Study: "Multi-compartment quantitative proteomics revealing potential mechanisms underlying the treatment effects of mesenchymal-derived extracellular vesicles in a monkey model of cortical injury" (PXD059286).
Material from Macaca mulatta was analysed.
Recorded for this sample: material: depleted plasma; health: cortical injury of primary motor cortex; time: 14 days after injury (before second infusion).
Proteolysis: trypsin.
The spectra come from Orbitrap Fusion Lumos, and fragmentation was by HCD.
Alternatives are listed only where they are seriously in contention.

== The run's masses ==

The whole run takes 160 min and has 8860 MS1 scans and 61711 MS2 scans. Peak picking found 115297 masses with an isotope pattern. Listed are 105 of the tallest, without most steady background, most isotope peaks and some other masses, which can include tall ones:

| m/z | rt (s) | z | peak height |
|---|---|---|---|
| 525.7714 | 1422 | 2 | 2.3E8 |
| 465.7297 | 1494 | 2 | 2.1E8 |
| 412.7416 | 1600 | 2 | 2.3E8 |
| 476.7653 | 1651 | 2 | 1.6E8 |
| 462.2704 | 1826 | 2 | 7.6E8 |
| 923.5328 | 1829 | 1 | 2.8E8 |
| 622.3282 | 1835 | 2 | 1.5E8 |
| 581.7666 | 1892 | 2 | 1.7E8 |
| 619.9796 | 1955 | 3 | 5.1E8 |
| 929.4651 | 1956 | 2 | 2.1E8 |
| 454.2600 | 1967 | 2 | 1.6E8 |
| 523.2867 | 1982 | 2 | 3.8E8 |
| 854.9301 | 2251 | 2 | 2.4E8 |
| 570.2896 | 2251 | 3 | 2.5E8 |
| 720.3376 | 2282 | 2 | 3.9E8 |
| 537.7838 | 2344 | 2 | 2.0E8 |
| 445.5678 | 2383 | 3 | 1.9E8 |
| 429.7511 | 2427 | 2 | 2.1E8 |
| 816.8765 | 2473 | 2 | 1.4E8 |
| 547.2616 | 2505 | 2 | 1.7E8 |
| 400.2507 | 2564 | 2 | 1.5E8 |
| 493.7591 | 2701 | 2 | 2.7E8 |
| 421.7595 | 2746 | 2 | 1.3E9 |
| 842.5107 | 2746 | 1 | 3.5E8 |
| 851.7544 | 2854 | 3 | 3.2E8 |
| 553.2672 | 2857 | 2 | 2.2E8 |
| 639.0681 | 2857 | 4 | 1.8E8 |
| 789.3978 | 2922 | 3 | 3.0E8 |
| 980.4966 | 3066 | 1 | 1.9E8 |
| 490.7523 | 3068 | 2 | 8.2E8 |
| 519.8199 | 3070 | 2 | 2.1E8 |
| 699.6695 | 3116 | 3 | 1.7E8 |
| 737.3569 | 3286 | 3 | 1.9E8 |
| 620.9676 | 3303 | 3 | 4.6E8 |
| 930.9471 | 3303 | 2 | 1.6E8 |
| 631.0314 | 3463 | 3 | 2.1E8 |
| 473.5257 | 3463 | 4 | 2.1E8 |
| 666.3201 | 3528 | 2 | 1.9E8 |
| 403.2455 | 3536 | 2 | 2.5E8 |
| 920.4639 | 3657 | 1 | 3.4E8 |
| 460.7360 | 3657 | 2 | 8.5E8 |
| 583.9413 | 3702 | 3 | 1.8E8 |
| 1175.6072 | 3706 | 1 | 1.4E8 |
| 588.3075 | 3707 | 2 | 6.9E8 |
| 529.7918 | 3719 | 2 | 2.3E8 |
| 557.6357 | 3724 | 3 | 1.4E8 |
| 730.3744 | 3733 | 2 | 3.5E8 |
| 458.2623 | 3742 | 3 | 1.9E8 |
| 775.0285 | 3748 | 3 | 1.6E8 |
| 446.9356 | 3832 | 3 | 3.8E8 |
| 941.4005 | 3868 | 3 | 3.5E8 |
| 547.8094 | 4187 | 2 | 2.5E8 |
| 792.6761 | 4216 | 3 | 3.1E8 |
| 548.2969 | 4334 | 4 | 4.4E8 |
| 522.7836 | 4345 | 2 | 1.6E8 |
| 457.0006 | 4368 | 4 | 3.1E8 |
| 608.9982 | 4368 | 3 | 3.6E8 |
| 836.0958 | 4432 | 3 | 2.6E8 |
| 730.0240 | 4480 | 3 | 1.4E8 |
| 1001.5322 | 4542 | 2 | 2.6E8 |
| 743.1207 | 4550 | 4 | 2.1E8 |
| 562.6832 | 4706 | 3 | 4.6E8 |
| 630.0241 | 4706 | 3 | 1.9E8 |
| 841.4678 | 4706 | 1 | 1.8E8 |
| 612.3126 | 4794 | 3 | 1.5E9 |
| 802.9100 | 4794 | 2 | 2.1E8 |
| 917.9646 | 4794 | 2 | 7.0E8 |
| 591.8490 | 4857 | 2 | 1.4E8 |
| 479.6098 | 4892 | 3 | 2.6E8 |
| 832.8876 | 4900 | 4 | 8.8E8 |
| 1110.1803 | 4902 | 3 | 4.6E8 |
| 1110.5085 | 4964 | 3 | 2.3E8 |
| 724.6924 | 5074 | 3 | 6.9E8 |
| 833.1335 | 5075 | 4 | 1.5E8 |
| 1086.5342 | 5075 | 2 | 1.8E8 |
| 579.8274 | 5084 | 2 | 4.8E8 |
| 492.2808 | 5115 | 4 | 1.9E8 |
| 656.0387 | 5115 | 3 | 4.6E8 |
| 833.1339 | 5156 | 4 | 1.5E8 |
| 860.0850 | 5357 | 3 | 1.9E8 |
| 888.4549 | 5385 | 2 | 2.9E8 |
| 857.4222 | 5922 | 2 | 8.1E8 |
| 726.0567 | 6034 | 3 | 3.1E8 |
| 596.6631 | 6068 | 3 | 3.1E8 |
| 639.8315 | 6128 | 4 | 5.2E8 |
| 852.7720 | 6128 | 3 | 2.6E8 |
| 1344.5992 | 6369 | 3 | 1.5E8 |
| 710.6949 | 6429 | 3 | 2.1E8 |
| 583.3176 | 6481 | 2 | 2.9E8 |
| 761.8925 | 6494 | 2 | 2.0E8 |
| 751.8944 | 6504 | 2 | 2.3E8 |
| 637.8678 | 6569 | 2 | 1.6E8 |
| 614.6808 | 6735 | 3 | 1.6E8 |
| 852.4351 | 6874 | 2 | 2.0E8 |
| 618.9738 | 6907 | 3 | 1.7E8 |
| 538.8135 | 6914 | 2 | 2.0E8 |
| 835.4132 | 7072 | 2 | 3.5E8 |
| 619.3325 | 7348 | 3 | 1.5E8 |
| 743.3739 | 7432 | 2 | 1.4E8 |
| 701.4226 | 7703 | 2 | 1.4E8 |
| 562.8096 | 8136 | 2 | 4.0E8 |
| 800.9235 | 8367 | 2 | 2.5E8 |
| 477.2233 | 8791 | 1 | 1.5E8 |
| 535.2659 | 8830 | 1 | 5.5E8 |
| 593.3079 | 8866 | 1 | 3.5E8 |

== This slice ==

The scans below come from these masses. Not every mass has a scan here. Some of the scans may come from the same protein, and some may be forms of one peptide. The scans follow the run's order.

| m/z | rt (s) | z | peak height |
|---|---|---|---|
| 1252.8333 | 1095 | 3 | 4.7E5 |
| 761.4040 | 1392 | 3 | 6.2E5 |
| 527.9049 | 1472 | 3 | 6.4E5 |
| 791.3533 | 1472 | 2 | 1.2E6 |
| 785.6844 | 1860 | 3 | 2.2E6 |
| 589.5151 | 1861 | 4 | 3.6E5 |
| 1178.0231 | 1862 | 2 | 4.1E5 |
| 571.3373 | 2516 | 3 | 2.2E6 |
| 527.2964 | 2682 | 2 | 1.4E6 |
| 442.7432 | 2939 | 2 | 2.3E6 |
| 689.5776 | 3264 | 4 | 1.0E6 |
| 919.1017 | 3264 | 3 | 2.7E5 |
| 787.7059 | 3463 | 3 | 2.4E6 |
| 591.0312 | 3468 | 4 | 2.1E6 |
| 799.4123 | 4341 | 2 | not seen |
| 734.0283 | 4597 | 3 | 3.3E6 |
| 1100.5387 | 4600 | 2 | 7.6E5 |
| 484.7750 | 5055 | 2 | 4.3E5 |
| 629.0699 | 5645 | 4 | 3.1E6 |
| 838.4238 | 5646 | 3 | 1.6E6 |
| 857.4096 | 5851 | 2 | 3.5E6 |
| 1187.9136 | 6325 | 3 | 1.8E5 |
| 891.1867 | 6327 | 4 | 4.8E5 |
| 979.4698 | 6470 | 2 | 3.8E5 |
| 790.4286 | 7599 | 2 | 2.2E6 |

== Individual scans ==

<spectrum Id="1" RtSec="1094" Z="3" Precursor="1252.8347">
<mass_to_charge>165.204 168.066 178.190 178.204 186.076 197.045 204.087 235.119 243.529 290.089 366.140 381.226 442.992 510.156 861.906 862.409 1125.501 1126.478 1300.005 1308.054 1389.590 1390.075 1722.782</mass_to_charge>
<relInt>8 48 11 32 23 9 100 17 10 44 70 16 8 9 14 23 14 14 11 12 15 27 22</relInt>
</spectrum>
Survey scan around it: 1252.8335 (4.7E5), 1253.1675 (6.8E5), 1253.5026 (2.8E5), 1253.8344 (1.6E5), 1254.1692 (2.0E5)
Top hit: not identified

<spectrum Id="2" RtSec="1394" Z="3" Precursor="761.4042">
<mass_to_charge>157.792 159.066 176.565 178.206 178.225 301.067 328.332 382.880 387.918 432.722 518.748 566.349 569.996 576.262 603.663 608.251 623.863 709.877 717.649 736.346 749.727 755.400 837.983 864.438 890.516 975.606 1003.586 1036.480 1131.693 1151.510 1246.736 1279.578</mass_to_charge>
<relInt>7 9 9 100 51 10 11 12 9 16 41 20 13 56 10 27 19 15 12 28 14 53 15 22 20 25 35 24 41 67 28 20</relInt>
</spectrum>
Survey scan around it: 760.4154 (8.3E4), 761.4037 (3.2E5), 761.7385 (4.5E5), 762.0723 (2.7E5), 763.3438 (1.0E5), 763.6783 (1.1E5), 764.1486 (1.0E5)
Top hit: LPKKLHTDVVDNGGNFSVGER
Confidence in the match: toss-up
Ions assigned:
y10++: 518.75
b10++: 566.35
y11++: 576.26
b11++: 623.86
parent-H2O+++: 755.40
y10+: 1036.48
b10+: 1131.69
y11+: 1151.51
b11+: 1246.74

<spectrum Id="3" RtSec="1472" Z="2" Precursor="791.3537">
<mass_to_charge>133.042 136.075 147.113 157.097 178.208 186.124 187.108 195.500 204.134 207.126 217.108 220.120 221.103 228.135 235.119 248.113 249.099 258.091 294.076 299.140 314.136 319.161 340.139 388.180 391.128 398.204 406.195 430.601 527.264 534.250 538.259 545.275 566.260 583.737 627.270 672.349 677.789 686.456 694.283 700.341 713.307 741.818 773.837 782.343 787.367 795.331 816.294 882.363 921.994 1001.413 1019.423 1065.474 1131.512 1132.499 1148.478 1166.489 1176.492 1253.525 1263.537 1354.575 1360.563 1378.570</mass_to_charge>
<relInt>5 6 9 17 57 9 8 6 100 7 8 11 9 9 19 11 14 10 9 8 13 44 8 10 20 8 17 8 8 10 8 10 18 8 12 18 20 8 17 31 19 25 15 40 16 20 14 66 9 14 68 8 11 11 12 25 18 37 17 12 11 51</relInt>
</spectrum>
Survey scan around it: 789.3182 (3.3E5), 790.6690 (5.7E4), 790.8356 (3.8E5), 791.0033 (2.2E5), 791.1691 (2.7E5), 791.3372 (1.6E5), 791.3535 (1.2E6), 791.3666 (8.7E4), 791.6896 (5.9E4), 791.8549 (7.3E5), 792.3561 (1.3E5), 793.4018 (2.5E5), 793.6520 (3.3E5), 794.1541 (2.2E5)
Top hit: VGATSFHSTC[Carbamidomethyl]QSN[Deamidated]GK
Confidence in the match: near certain
Ions assigned:
Imm-C(cam): 133.04
y1+: 147.11
b2+: 157.10
y2-H2O+: 186.12
y2-NH3+: 187.11
y2+: 204.13
b3+: 228.14
y3+: 319.16
y4-H2O+: 388.18
b5-H2O+: 398.20
y4+: 406.20
y5+: 534.25
b6-H2O+: 545.28
y11++: 627.27
a7+: 672.35
y12++: 677.79
y6+: 694.28
b7+: 700.34
y13++: 713.31
y14++: 741.82
parent-H2O++: 782.34
b8+: 787.37
y7+: 795.33
y8+: 882.36
y9-H2O+: 1001.41
y9+: 1019.42
y10-H2O+: 1148.48
y10+: 1166.49
y11+: 1253.53
b12+: 1263.54
y12+: 1354.58
b13-H2O+: 1360.56
b13+: 1378.57

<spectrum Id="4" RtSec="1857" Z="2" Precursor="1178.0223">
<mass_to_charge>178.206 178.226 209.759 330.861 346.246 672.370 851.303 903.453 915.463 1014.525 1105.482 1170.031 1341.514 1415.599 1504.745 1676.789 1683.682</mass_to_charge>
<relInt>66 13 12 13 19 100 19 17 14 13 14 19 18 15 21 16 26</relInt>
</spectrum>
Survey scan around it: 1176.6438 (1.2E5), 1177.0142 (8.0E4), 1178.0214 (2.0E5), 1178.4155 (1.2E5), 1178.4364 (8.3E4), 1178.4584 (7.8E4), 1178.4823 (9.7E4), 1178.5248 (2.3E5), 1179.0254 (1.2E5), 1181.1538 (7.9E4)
Top hit: GMDSC[Carbamidomethyl]KGDSGGAFAVQDPNDKAK
Confidence in the match: very likely
Ions assigned:
y3+: 346.25
y6+: 672.37
b8+: 851.30
y8+: 915.46
y9+: 1014.53
b14+: 1341.51
y15+: 1504.75
y17+: 1676.79
b17+: 1683.68

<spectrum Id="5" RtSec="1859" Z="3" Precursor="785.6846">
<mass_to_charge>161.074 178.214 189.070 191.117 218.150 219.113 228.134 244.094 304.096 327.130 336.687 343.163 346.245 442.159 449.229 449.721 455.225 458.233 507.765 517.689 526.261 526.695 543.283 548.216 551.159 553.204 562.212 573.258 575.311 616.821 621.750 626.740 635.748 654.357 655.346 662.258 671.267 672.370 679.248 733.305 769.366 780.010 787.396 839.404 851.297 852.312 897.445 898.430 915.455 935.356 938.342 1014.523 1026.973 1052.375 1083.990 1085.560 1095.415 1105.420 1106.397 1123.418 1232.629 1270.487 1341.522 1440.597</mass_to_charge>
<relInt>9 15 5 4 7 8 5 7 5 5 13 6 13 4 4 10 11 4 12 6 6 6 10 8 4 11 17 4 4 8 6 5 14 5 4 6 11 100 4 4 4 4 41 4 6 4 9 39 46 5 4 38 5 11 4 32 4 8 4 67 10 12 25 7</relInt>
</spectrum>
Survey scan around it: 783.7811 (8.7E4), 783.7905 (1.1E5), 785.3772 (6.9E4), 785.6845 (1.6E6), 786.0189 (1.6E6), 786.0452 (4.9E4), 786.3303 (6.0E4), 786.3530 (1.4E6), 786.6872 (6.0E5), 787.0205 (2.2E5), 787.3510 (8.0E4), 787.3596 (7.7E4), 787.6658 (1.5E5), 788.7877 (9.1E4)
The same neutral mass as scan 4, in a different charge state and at about the same time. Shared peaks include scan 4's b8+, b14+, y3+, y6+, y8+ and y9+.
Top hit: GMDSC[Carbamidomethyl]KGDSGGAFAVQDPNDKAK
Confidence in the match: near certain
Ions assigned:
a2+: 161.07
b2+: 189.07
int(AF-CO): 191.12
y2+: 218.15
int(AF): 219.11
int(VQ): 228.13
int(QD): 244.09
b3+: 304.10
int(DPN): 327.13
y6++: 336.69
int(VQD): 343.16
y3+: 346.25
int(DPND): 442.16
y8-H2O++: 449.23
y8-NH3++: 449.72
int(PNDK): 455.23
y8++: 458.23
y9++: 507.77
b11-H2O++: 517.69
int(PNDKA): 526.26
b11++: 526.70
y10++: 543.28
b5+: 551.16
b12-H2O++: 553.20
b12++: 562.21
y5+: 575.31
y11++: 616.82
b13-H2O++: 626.74
b13++: 635.75
y6-H2O+: 654.36
y6-NH3+: 655.35
b14-H2O++: 662.26
b14++: 671.27
y6+: 672.37
b6+: 679.25
parent-NH3+++: 780.01
y7+: 787.40
b8+: 851.30
y8-H2O+: 897.45
y8-NH3+: 898.43
y8+: 915.46
b9+: 938.34
y9+: 1014.52
b11+: 1052.38
y21++: 1083.99
y10+: 1085.56
a12+: 1095.42
b12-NH3+: 1106.40
b12+: 1123.42
y11+: 1232.63
b13+: 1270.49
b14+: 1341.52
b15+: 1440.60

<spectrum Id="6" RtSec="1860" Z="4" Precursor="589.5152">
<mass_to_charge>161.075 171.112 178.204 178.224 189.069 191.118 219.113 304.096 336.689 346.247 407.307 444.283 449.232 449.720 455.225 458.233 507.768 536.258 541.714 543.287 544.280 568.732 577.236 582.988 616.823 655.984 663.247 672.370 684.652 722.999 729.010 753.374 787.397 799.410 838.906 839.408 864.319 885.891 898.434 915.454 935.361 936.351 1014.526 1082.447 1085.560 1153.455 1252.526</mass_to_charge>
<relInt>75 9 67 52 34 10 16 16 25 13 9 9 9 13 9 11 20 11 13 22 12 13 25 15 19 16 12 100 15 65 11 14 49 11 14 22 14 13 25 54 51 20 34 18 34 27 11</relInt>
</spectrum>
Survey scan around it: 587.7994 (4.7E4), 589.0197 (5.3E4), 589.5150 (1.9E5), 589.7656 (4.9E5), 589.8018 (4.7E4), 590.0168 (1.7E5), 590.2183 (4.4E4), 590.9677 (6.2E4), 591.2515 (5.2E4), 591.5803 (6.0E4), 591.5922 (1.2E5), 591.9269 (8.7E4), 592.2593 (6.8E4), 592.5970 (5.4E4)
The same neutral mass as scan 5, at another charge and at about the same time. Shared peaks include that scan's y7+, y8+, y8++, y9+, y9++, y10+, y10++ and y11++.
Top hit: GMDSC[Carbamidomethyl]KGDSGGAFAVQDPNDKAK
Confidence in the match: very likely
Ions assigned:
a2+: 161.08
int(AV): 171.11
b2+: 189.07
int(AF-CO): 191.12
int(AF): 219.11
b3+: 304.10
y6++: 336.69
y3+: 346.25
y8-H2O++: 449.23
y8-NH3++: 449.72
int(PNDK): 455.23
y8++: 458.23
y9++: 507.77
y10++: 543.29
y11++: 616.82
y6+: 672.37
y20+++: 684.65
y21+++: 723.00
y7+: 787.40
y17++: 838.91
y17++ isotope: 839.41
y8-NH3+: 898.43
y8+: 915.45
y9+: 1014.53
y10+: 1085.56

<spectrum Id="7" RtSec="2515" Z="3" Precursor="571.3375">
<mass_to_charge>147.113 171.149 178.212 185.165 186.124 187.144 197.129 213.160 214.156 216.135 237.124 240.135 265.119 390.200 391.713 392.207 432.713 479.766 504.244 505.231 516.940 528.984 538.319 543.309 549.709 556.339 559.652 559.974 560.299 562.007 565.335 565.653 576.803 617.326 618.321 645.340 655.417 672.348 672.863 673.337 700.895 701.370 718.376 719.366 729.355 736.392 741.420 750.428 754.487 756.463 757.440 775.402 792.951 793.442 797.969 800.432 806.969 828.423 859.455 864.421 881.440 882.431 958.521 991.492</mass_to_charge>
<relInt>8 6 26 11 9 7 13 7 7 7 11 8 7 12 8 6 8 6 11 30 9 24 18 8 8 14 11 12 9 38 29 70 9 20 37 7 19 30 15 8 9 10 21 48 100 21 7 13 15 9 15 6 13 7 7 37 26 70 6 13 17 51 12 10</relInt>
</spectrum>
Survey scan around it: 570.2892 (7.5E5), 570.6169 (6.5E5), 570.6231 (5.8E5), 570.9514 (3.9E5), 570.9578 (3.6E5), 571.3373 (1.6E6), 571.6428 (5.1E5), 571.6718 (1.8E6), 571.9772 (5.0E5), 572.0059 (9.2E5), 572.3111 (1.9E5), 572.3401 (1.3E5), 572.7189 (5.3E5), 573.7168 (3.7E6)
Top hit: unidentified
Some peaks fit a peptide that may have been co-isolated: LRTEGDGVYTLNNEK (3+), giving y1+ 147.11, y3+ 390.20, y4+ 504.24, y5+ 617.33, y6+ 718.38, b7+ 729.36, b8+ 828.42, y7+ 881.44

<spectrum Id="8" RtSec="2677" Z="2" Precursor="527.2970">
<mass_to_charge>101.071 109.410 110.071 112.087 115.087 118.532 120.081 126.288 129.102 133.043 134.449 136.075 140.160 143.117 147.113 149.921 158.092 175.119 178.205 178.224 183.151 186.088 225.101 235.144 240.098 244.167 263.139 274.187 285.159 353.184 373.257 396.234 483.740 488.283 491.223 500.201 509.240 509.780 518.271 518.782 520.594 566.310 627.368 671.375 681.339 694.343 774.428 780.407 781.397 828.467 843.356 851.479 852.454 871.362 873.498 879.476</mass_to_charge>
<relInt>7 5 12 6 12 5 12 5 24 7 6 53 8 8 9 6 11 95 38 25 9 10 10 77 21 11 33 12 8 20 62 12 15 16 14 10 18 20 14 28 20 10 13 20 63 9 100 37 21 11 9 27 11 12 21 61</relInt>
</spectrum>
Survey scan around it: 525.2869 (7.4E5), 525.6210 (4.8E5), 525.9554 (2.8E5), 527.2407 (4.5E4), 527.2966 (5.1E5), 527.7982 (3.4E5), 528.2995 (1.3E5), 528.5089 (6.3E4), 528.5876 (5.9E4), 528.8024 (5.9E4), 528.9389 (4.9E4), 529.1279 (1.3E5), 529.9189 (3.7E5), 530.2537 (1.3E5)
Top hit: YVFRDVVR
Confidence in the match: near certain
Ions assigned:
Imm-R-NH3: 112.09
Imm-F: 120.08
Imm-Y: 136.08
y1-NH3+: 158.09
y1+: 175.12
a2+: 235.14
b2+: 263.14
y2+: 274.19
y3+: 373.26
y6++: 396.23
y4+: 488.28
int(VFRD): 518.27
parent-NH3++: 518.78
b4+: 566.31
b5+: 681.34
y6-NH3+: 774.43
b6+: 780.41
a7+: 851.48
y7-NH3+: 873.50
b7+: 879.48

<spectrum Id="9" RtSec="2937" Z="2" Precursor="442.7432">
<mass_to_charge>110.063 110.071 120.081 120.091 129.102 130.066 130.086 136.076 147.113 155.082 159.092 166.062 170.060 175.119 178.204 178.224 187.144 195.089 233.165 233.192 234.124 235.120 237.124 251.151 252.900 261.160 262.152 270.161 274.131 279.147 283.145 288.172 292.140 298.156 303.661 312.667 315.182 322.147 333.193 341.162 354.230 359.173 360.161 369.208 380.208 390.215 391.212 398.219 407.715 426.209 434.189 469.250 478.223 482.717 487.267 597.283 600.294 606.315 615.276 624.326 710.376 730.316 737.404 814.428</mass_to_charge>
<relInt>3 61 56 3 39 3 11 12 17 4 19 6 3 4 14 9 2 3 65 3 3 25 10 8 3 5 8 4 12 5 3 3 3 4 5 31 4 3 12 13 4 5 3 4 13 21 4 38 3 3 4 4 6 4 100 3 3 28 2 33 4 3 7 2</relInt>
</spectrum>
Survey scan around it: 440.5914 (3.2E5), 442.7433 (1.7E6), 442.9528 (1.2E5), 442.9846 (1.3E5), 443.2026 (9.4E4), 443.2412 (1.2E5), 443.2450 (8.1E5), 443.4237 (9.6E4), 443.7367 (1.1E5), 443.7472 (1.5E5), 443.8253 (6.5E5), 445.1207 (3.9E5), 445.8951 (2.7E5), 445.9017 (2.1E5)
Top hit: FIHPGWK
Confidence in the match: near certain
Ions assigned:
Imm-H: 110.07
Imm-F: 120.08
y1-H2O+: 129.10
y1-NH3+: 130.09
y1+: 147.11
int(PG): 155.08
Imm-W: 159.09
a2+: 233.17
int(HP): 235.12
int(IH): 251.15
b2+: 261.16
int(HPG): 292.14
y5++: 312.67
y2-H2O+: 315.18
y2+: 333.19
int(PGW): 341.16
y6++: 369.21
b3-H2O+: 380.21
y3+: 390.22
b3+: 398.22
int(HPGW): 478.22
y4+: 487.27
y5+: 624.33
y6+: 737.40

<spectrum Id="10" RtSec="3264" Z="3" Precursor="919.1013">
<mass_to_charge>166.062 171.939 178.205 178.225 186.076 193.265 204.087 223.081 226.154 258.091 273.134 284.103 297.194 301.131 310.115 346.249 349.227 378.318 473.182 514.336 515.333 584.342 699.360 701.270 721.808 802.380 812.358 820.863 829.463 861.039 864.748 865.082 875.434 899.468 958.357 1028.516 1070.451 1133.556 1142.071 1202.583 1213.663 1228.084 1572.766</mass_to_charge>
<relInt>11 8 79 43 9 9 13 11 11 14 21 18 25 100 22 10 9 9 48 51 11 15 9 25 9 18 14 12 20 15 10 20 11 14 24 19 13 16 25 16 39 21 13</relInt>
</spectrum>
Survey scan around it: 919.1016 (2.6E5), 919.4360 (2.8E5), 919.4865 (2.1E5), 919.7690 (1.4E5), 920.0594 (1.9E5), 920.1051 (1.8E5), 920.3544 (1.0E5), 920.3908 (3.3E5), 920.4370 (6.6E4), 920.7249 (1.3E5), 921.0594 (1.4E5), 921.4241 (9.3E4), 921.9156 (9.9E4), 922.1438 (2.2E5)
Top hit: YHGDPMPC[Carbamidomethyl]PKEETPTSVWEPAKAK
Confidence in the match: very likely
Ions assigned:
int(PK): 226.15
int(PC[Carbamidomethyl]): 258.09
a2+: 273.13
int(PAK): 297.19
b2+: 301.13
int(HGD): 310.12
y3+: 346.25
b4+: 473.18
y5+: 514.34
b6+: 701.27
y7+: 829.46
y23+++: 864.75
y23+++ isotope: 865.08
y16++: 899.47
b8+: 958.36
y20-NH3++: 1133.56
y20++: 1142.07
y11+: 1213.66
y22++: 1228.08
y14+: 1572.77

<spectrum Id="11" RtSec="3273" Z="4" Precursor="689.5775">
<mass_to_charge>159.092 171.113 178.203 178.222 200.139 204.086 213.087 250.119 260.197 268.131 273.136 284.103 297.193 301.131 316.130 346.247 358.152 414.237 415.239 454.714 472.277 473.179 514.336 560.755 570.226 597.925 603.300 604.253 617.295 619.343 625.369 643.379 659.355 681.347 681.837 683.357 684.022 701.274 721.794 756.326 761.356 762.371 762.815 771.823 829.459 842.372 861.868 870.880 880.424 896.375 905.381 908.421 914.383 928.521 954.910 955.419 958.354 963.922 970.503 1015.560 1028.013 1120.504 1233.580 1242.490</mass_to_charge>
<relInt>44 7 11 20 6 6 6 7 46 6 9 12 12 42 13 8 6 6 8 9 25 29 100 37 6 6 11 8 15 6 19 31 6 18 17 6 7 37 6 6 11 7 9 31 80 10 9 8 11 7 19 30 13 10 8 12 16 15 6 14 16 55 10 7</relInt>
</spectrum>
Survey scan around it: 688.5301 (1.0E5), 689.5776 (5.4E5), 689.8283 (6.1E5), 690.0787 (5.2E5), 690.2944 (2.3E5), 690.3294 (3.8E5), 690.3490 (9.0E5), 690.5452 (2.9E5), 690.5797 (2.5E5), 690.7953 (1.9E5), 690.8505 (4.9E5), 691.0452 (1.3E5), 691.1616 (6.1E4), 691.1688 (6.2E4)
The same neutral mass as scan 10, at another charge and at about the same time. Recurring here: that scan's b2+, b4+, b6+, b8+, y3+, y5+ and y7+.
Top hit: YHGDPMPC[Carbamidomethyl]PKEETPTSVWEPAKAK
Confidence in the match: near certain
Ions assigned:
Imm-W: 159.09
y2-H2O+: 200.14
int(DP): 213.09
a2+: 273.14
int(PAK): 297.19
b2+: 301.13
int(WE): 316.13
y3+: 346.25
b3+: 358.15
y7++: 415.24
b4+: 473.18
y5+: 514.34
b5+: 570.23
y6-H2O+: 625.37
y6+: 643.38
b6+: 701.27
b13-H2O++: 762.82
b13++: 771.82
y7+: 829.46
b15-H2O++: 861.87
b15++: 870.88
b16-H2O++: 905.38
b16++: 914.38
y8+: 928.52
b17-H2O++: 954.91
b17-NH3++: 955.42
b8+: 958.35
b17++: 963.92
y9+: 1015.56
y18++: 1028.01

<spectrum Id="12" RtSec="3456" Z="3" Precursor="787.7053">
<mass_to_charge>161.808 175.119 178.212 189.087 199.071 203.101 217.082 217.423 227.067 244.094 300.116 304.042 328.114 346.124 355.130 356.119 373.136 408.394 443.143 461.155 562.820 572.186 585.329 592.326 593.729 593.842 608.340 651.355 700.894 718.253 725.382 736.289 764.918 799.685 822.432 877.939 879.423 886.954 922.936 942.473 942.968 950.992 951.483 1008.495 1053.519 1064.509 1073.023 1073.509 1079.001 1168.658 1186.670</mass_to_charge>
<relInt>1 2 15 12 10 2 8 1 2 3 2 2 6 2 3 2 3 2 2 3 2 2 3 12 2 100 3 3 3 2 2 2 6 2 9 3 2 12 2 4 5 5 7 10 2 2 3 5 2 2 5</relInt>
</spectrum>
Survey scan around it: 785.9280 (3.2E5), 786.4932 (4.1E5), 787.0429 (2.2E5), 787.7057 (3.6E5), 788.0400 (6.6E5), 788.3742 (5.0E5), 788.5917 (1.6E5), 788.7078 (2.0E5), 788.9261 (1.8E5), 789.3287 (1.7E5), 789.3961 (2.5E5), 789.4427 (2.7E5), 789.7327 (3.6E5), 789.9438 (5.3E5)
Top hit: DTEDQEDQVDPRLIDGKMTR
Confidence in the match: near certain
Ions assigned:
y1+: 175.12
a2+: 189.09
b2-H2O+: 199.07
b2+: 217.08
int(DQ): 244.09
b3-H2O+: 328.11
b3+: 346.12
int(EDQ): 373.14
b4-H2O+: 443.14
b4+: 461.16
b5-NH3+: 572.19
y10-NH3++: 585.33
y5+: 592.33
y10++: 593.84
y11++: 651.36
y12++: 700.89
b6+: 718.25
y13++: 764.92
y14++: 822.43
y15-H2O++: 877.94
y15++: 886.95
y16-NH3++: 942.47
y16-NH3++ isotope: 942.97
y16++: 950.99
y17++: 1008.50
y18-NH3++: 1064.51
y18++: 1073.02
y10-H2O+: 1168.66
y10+: 1186.67

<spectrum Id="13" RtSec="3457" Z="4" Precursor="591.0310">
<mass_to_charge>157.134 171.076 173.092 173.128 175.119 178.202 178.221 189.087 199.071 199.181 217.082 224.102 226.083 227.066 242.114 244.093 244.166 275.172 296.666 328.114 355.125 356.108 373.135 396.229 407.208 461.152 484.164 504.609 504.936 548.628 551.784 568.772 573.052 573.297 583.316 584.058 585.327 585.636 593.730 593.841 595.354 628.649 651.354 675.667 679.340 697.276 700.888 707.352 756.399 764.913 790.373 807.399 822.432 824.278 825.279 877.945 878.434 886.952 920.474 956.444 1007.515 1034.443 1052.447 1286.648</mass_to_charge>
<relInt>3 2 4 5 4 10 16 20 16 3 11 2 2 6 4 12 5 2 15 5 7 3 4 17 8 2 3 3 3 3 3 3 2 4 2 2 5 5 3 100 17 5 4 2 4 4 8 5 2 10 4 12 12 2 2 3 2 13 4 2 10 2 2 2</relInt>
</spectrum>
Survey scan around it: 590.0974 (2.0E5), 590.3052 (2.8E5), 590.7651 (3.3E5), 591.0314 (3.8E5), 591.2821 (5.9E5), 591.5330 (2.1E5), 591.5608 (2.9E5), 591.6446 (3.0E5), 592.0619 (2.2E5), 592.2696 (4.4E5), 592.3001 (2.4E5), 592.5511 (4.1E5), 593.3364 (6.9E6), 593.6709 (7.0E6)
The same neutral mass as scan 12, at another charge and at about the same time. Recurring here: that scan's b4+, y1+, y10++, y11++, y12++, y13++, y14++ and y15++.
Top hit: DTEDQEDQVDPRLIDGKMTR
Confidence in the match: near certain
Ions assigned:
y1+: 175.12
a2+: 189.09
b2-H2O+: 199.07
b2+: 217.08
int(DQ): 244.09
y5++: 296.67
b3-H2O+: 328.11
int(EDQ-H2O): 355.13
int(EDQ): 373.14
y10+++: 396.23
y3+: 407.21
b4+: 461.15
y14+++: 548.63
y10-NH3++: 585.33
y10++: 593.84
int(PRLID): 595.35
y11++: 651.35
y12++: 700.89
y6+: 707.35
y13-NH3++: 756.40
y13++: 764.91
y14++: 822.43
y15-H2O++: 877.95
y15-NH3++: 878.43
y15++: 886.95

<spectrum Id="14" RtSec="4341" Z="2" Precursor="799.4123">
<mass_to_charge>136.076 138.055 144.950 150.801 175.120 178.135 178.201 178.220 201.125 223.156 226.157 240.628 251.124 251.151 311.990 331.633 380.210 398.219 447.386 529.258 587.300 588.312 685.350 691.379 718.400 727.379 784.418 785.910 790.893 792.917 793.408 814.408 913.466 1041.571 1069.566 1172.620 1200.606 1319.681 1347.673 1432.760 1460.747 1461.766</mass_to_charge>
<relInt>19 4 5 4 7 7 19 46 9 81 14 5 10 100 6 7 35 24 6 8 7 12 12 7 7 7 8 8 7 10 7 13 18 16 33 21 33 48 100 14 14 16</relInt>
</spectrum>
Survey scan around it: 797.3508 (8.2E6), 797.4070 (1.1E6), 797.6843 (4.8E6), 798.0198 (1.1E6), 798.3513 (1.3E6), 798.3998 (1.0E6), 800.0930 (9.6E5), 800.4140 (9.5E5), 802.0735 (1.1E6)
Top hit: HIFEEC[Carbamidomethyl]IKKTLR + an aluminium ion in place of three protons (+23.958 Da) (site open)
Confidence in the match: toss-up
Ions assigned:
y1+: 175.12
a2+: 223.16
b2+: 251.15
b3-H2O+: 380.21
b3+: 398.22
parent-NH3++: 790.89
y9+: 1200.61
y10+: 1347.67
y11+: 1460.75

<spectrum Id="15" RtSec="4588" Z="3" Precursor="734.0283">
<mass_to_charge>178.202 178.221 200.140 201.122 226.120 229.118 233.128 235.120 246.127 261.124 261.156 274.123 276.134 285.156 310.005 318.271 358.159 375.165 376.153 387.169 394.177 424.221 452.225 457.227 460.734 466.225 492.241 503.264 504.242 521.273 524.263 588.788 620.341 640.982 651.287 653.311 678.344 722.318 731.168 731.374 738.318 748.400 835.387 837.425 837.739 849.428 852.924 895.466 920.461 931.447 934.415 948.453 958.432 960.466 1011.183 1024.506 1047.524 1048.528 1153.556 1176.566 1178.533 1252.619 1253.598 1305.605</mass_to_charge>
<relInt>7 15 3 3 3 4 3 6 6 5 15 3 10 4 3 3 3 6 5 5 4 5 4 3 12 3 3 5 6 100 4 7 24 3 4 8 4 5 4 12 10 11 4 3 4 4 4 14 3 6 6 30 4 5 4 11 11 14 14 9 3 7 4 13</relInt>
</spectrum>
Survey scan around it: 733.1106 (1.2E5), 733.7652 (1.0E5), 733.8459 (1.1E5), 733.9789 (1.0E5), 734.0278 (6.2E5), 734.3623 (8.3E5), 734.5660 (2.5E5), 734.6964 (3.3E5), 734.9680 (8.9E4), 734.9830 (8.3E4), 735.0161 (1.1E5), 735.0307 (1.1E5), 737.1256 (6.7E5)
Top hit: TSNNPHSPIVEEFQVPYNK
Confidence in the match: near certain
Ions assigned:
int(VE-CO): 201.12
int(VE): 229.12
int(PY-CO): 233.13
int(PH): 235.12
int(PY): 261.12
y2+: 261.16
int(FQ): 276.13
int(VEE): 358.16
int(PYN): 375.17
y3+: 424.22
y4-H2O+: 503.26
y4-NH3+: 504.24
y4+: 521.27
b10++: 524.26
b11++: 588.79
y5+: 620.34
b6+: 651.29
b12++: 653.31
y6-NH3+: 731.37
b7+: 738.32
y6+: 748.40
y7+: 895.47
a9+: 920.46
b9+: 948.45
y8+: 1024.51
b10+: 1047.52
b10+ isotope: 1048.53
y9+: 1153.56
b11+: 1176.57
y10+: 1252.62
b12+: 1305.61

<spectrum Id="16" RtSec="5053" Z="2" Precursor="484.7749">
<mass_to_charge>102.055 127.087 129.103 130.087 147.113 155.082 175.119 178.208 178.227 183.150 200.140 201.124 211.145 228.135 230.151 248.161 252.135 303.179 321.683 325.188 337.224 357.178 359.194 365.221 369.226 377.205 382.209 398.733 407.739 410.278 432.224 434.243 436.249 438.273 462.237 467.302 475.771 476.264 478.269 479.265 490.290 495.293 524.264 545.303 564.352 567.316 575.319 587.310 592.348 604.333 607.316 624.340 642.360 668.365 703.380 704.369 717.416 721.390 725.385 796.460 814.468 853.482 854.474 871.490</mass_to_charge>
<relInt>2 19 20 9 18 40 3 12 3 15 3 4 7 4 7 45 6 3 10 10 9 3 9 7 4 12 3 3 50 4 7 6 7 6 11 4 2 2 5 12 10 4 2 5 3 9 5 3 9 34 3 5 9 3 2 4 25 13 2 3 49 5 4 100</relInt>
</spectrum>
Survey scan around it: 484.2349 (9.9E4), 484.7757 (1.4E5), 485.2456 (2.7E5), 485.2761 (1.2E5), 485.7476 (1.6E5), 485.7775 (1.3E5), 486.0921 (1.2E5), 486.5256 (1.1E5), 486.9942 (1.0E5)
Top hit: PGPLNIETK
Confidence in the match: near certain
Ions assigned:
Imm-E: 102.06
a2+: 127.09
y1-H2O+: 129.10
y1-NH3+: 130.09
y1+: 147.11
b2+: 155.08
int(PL-CO): 183.15
int(LN-CO): 200.14
int(PL): 211.15
int(LN): 228.14
y2-H2O+: 230.15
y2+: 248.16
b3+: 252.14
int(PLN): 325.19
a4+: 337.22
int(NIE): 357.18
y3-H2O+: 359.19
b4+: 365.22
y3+: 377.21
int(GPLN): 382.21
y7-H2O++: 398.73
y7++: 407.74
y8++: 436.25
int(PLNI): 438.27
b5-NH3+: 462.24
parent-H2O++: 475.77
parent-NH3++: 476.26
b5+: 479.27
y4+: 490.29
a6+: 564.35
int(PLNIE): 567.32
b6-NH3+: 575.32
y5-NH3+: 587.31
b6+: 592.35
y5+: 604.33
int(PLNIET): 668.37
b7-H2O+: 703.38
b7-NH3+: 704.37
y6+: 717.42
b7+: 721.39
y7-H2O+: 796.46
y7+: 814.47
y8-H2O+: 853.48
y8+: 871.49

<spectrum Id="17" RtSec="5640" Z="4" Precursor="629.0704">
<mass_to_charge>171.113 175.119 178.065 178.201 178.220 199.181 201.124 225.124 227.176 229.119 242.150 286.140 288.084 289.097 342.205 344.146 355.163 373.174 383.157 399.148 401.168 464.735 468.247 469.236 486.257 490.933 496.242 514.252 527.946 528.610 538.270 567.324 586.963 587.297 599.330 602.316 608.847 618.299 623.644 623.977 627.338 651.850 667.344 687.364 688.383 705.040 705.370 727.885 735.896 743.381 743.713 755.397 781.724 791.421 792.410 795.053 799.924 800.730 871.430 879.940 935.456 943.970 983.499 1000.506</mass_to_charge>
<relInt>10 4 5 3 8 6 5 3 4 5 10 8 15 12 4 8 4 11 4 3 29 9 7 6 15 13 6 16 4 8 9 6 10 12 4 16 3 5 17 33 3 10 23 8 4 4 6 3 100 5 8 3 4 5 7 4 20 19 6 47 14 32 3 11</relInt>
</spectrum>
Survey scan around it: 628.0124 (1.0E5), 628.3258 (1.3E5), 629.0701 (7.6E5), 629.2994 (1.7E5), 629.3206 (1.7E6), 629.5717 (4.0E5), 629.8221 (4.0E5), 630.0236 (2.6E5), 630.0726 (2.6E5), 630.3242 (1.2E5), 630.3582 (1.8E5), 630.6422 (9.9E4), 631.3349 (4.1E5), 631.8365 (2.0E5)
Top hit: LGDDLLQC[Carbamidomethyl]QPAVKFPC[Carbamidomethyl]GRPWR
Confidence in the match: near certain
Ions assigned:
b2+: 171.11
y1+: 175.12
int(LL-CO): 199.18
int(DL-CO): 201.12
int(LL): 227.18
int(DL): 229.12
int(LQ): 242.15
b3+: 286.14
int(GDD): 288.08
int(QC[Carbamidomethyl]): 289.10
int(DLL): 342.21
int(DDL): 344.15
a4+: 373.17
b4-H2O+: 383.16
b4+: 401.17
y7++: 464.74
a5+: 486.26
y12+++: 490.93
b5-H2O+: 496.24
b5+: 514.25
y8++: 538.27
y14+++: 586.96
y14+++ isotope: 587.30
y9++: 602.32
b6+: 627.34
y10++: 651.85
y16+++: 667.34
y11++: 687.36
y17+++: 705.04
y17+++ isotope: 705.37
y12++: 735.90
y18+++: 743.38
y18+++ isotope: 743.71
b7+: 755.40
y19+++: 781.72
y13++: 799.92
y20+++: 800.73
y14-NH3++: 871.43
y14++: 879.94
y15-NH3++: 935.46
y15++: 943.97
y16++: 1000.51

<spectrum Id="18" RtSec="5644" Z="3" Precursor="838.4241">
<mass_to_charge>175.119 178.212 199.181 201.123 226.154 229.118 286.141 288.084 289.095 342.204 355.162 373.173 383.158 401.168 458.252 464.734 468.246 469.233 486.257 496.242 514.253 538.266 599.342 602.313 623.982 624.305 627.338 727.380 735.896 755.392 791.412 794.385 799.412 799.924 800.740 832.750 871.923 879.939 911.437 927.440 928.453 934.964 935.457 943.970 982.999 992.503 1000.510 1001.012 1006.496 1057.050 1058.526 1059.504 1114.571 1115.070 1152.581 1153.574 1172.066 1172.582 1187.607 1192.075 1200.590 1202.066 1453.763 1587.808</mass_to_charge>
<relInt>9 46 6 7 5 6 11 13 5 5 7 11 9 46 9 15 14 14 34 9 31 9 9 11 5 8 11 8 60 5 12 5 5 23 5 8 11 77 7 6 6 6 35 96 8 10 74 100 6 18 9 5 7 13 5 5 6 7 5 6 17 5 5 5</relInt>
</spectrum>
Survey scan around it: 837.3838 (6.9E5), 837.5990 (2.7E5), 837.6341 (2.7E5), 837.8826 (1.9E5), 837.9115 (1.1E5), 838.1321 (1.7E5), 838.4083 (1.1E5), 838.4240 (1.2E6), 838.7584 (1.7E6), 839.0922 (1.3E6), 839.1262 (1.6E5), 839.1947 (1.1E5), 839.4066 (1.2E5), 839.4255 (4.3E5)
Same neutral mass as scan 17, in a different charge state and at about the same time. The peaks in common include that scan's y7++, y8++, y9++, y12++, y13++, y14++, y15++ and y16++.
Top hit: LGDDLLQC[Carbamidomethyl]QPAVKFPC[Carbamidomethyl]GRPWR
Confidence in the match: near certain
Ions assigned:
y1+: 175.12
int(DL-CO): 201.12
int(DL): 229.12
b3+: 286.14
int(GDD): 288.08
int(QC[Carbamidomethyl]): 289.10
int(DLL): 342.20
a4+: 373.17
b4-H2O+: 383.16
b4+: 401.17
y3+: 458.25
y7++: 464.73
a5+: 486.26
b5-H2O+: 496.24
b5+: 514.25
y8++: 538.27
a6+: 599.34
y9++: 602.31
b6+: 627.34
y12-NH3++: 727.38
y12++: 735.90
b7+: 755.39
y13-NH3++: 791.41
y13++: 799.92
parent-NH3+++: 832.75
y14++: 879.94
y7-NH3+: 911.44
y7+: 928.45
y15-NH3++: 935.46
y15++: 943.97
y16++: 1000.51
y16++ isotope: 1001.01
y17++: 1057.05
y18++: 1114.57
y18++ isotope: 1115.07
y20-NH3++: 1192.08
y20++: 1200.59
y12-NH3+: 1453.76

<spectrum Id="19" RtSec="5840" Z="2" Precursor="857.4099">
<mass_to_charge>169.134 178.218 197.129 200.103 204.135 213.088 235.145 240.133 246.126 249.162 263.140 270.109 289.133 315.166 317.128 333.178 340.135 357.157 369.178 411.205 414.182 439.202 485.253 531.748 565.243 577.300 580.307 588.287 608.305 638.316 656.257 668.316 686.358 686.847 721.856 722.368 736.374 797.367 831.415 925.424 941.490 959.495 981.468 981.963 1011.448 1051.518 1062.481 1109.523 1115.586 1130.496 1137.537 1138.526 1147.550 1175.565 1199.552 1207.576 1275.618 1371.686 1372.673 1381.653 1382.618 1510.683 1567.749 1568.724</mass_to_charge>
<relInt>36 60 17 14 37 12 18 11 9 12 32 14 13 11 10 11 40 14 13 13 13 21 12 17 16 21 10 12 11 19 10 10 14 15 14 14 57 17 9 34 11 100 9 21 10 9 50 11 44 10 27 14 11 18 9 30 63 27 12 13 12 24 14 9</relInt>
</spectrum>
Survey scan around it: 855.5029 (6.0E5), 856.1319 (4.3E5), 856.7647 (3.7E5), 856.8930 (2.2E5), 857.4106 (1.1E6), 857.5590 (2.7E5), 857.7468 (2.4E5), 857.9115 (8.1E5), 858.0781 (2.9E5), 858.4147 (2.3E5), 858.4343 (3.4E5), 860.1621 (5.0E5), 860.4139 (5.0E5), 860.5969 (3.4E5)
Top hit: C[Pyro-carbamidomethyl]VPVC[Carbamidomethyl]GVPREPFEGK
Confidence in the match: likely
Ions assigned:
y2+: 204.14
y3-H2O+: 315.17
int(VC[Carbamidomethyl]G): 317.13
y3+: 333.18
b3+: 340.14
a4+: 411.21
int(PVC[Carbamidomethyl]G): 414.18
b4+: 439.20
y5+: 577.30
y11++: 638.32
b6+: 656.26
y13++: 736.37
y8-H2O+: 941.49
y8+: 959.50
y10+: 1115.59
y11+: 1275.62
b12+: 1381.65
b13+: 1510.68

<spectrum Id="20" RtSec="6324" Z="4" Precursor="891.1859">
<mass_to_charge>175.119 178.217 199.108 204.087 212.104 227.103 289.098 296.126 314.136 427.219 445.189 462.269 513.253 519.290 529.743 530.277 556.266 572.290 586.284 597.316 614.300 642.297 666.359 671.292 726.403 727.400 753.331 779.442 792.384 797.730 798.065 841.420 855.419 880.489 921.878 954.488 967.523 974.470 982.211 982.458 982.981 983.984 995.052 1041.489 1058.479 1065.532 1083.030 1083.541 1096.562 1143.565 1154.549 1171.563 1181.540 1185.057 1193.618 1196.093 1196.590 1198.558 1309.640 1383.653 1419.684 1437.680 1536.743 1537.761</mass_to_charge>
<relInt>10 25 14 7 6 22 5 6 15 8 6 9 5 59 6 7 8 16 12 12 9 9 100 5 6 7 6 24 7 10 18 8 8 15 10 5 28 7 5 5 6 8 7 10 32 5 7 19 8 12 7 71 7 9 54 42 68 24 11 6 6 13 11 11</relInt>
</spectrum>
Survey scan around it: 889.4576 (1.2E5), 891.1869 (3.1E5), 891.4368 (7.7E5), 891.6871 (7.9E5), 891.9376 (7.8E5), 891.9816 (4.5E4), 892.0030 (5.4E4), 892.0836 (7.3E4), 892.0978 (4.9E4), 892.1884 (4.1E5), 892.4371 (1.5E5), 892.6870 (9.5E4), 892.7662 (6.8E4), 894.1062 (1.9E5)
Top hit: LKC[Carbamidomethyl]QPVDC[Carbamidomethyl]GIPESIENGKVEDPESTLFGSVTR
Confidence in the match: near certain
Ions assigned:
y1+: 175.12
int(PE-CO): 199.11
int(PE): 227.10
int(C[Carbamidomethyl]Q): 289.10
int(PES-H2O): 296.13
int(PES): 314.14
int(IPES): 427.22
y4+: 462.27
b4-NH3+: 513.25
y5+: 519.29
b9++: 529.74
b4+: 530.28
int(PESIE): 556.27
b10++: 586.28
y11++: 597.32
int(PVDC[Carbamidomethyl]GI): 642.30
y6+: 666.36
b6+: 726.40
y7+: 779.44
y22+++: 797.73
y22+++ isotope: 798.07
b7+: 841.42
y8+: 880.49
y9+: 967.52
y18-NH3++: 974.47
y18++: 982.98
b9+: 1058.48
y20++: 1083.03
y10+: 1096.56
a10+: 1143.57
b10-NH3+: 1154.55
b10+: 1171.56
b21++: 1185.06
y11+: 1193.62
y22++: 1196.09
y22++ isotope: 1196.59
y13-H2O+: 1419.68
y13+: 1437.68
y14+: 1536.74

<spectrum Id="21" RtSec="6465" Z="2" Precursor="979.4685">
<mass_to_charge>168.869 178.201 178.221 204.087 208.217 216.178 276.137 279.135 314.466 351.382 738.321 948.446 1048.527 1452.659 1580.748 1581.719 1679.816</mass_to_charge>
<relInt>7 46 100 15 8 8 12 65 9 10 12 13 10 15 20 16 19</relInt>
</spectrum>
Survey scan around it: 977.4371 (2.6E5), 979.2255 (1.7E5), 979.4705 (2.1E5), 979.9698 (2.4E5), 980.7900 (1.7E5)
Compared with scan 15, the neutral mass is about 242.14 Da lighter. Recurring here: that scan's b7+ and b9+. Shifted by that mass: that scan's y4+ to 279.14 (y2+ here).
Top hit: TSNNPHSPIVEEFQVPY
Confidence in the match: very likely
Ions assigned:
y2+: 279.14
b7+: 738.32
b9+: 948.45
b13+: 1452.66
b14+: 1580.75
b15+: 1679.82

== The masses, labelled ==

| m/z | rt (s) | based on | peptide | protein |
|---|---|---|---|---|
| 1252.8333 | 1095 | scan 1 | no label | - |
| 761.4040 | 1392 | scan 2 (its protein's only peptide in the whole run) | LPKKLHTDVVDNGGNFSVGER (uncertain) | Multidrug resistance-associated protein 8 (G7NP93), if the peptide is right (rests on one peptide) |
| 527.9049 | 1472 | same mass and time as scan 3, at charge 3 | VGATSFHSTC[Carbamidomethyl]QSN[Deamidated]GK | C1S |
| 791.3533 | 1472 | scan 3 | VGATSFHSTC[Carbamidomethyl]QSN[Deamidated]GK | C1S |
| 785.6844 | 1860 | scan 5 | GMDSC[Carbamidomethyl]KGDSGGAFAVQDPNDKAK | a variant or close relative of C1S |
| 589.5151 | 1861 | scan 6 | GMDSC[Carbamidomethyl]KGDSGGAFAVQDPNDKAK | a variant or close relative of C1S |
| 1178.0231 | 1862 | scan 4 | GMDSC[Carbamidomethyl]KGDSGGAFAVQDPNDKAK | a variant or close relative of C1S |
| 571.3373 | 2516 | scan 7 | no label | - |
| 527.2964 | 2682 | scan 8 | YVFRDVVR | C1S |
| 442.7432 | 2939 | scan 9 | FIHPGWK | C1S |
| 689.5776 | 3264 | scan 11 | YHGDPMPC[Carbamidomethyl]PKEETPTSVWEPAKAK | C1S |
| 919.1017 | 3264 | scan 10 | YHGDPMPC[Carbamidomethyl]PKEETPTSVWEPAKAK | C1S |
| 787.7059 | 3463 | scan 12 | DTEDQEDQVDPRLIDGKMTR | PROC |
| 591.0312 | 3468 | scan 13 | DTEDQEDQVDPRLIDGKMTR | PROC |
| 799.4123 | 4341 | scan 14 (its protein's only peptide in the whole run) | HIFEEC[Carbamidomethyl]IKKTLR + an aluminium ion in place of three protons (+23.958 Da) (site open) (only a guess) | Multidrug resistance-associated protein 8 (G7NP93), if the peptide is right (rests on one peptide) |
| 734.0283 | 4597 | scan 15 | TSNNPHSPIVEEFQVPYNK | C1S |
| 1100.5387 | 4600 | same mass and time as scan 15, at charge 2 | TSNNPHSPIVEEFQVPYNK | C1S |
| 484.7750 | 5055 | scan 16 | PGPLNIETK | C1S |
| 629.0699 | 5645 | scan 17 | LGDDLLQC[Carbamidomethyl]QPAVKFPC[Carbamidomethyl]GRPWR | PROC |
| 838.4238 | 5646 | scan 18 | LGDDLLQC[Carbamidomethyl]QPAVKFPC[Carbamidomethyl]GRPWR | PROC |
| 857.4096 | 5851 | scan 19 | C[Pyro-carbamidomethyl]VPVC[Carbamidomethyl]GVPREPFEGK (uncertain) | C1S, if the peptide is right |
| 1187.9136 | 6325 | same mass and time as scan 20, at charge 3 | LKC[Carbamidomethyl]QPVDC[Carbamidomethyl]GIPESIENGKVEDPESTLFGSVTR | C1S |
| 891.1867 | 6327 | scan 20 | LKC[Carbamidomethyl]QPVDC[Carbamidomethyl]GIPESIENGKVEDPESTLFGSVTR | C1S |
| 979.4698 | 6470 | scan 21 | TSNNPHSPIVEEFQVPY | C1S |
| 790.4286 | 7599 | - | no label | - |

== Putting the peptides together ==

- Scans 3, 4, 5, 6, 8, 9, 10, 11, 15, 16, 20 and 21: 9 peptides of Complement C1s subcomponent (C1S, H9FZ52) or of its close relatives. Scan 19 may belong here too.
- Scans 12, 13, 17 and 18: 2 peptides of Vitamin K-dependent protein C (PROC, A0A1D5QSH6). These scans cover residues 189-209 and 222-241 of its 483 residues.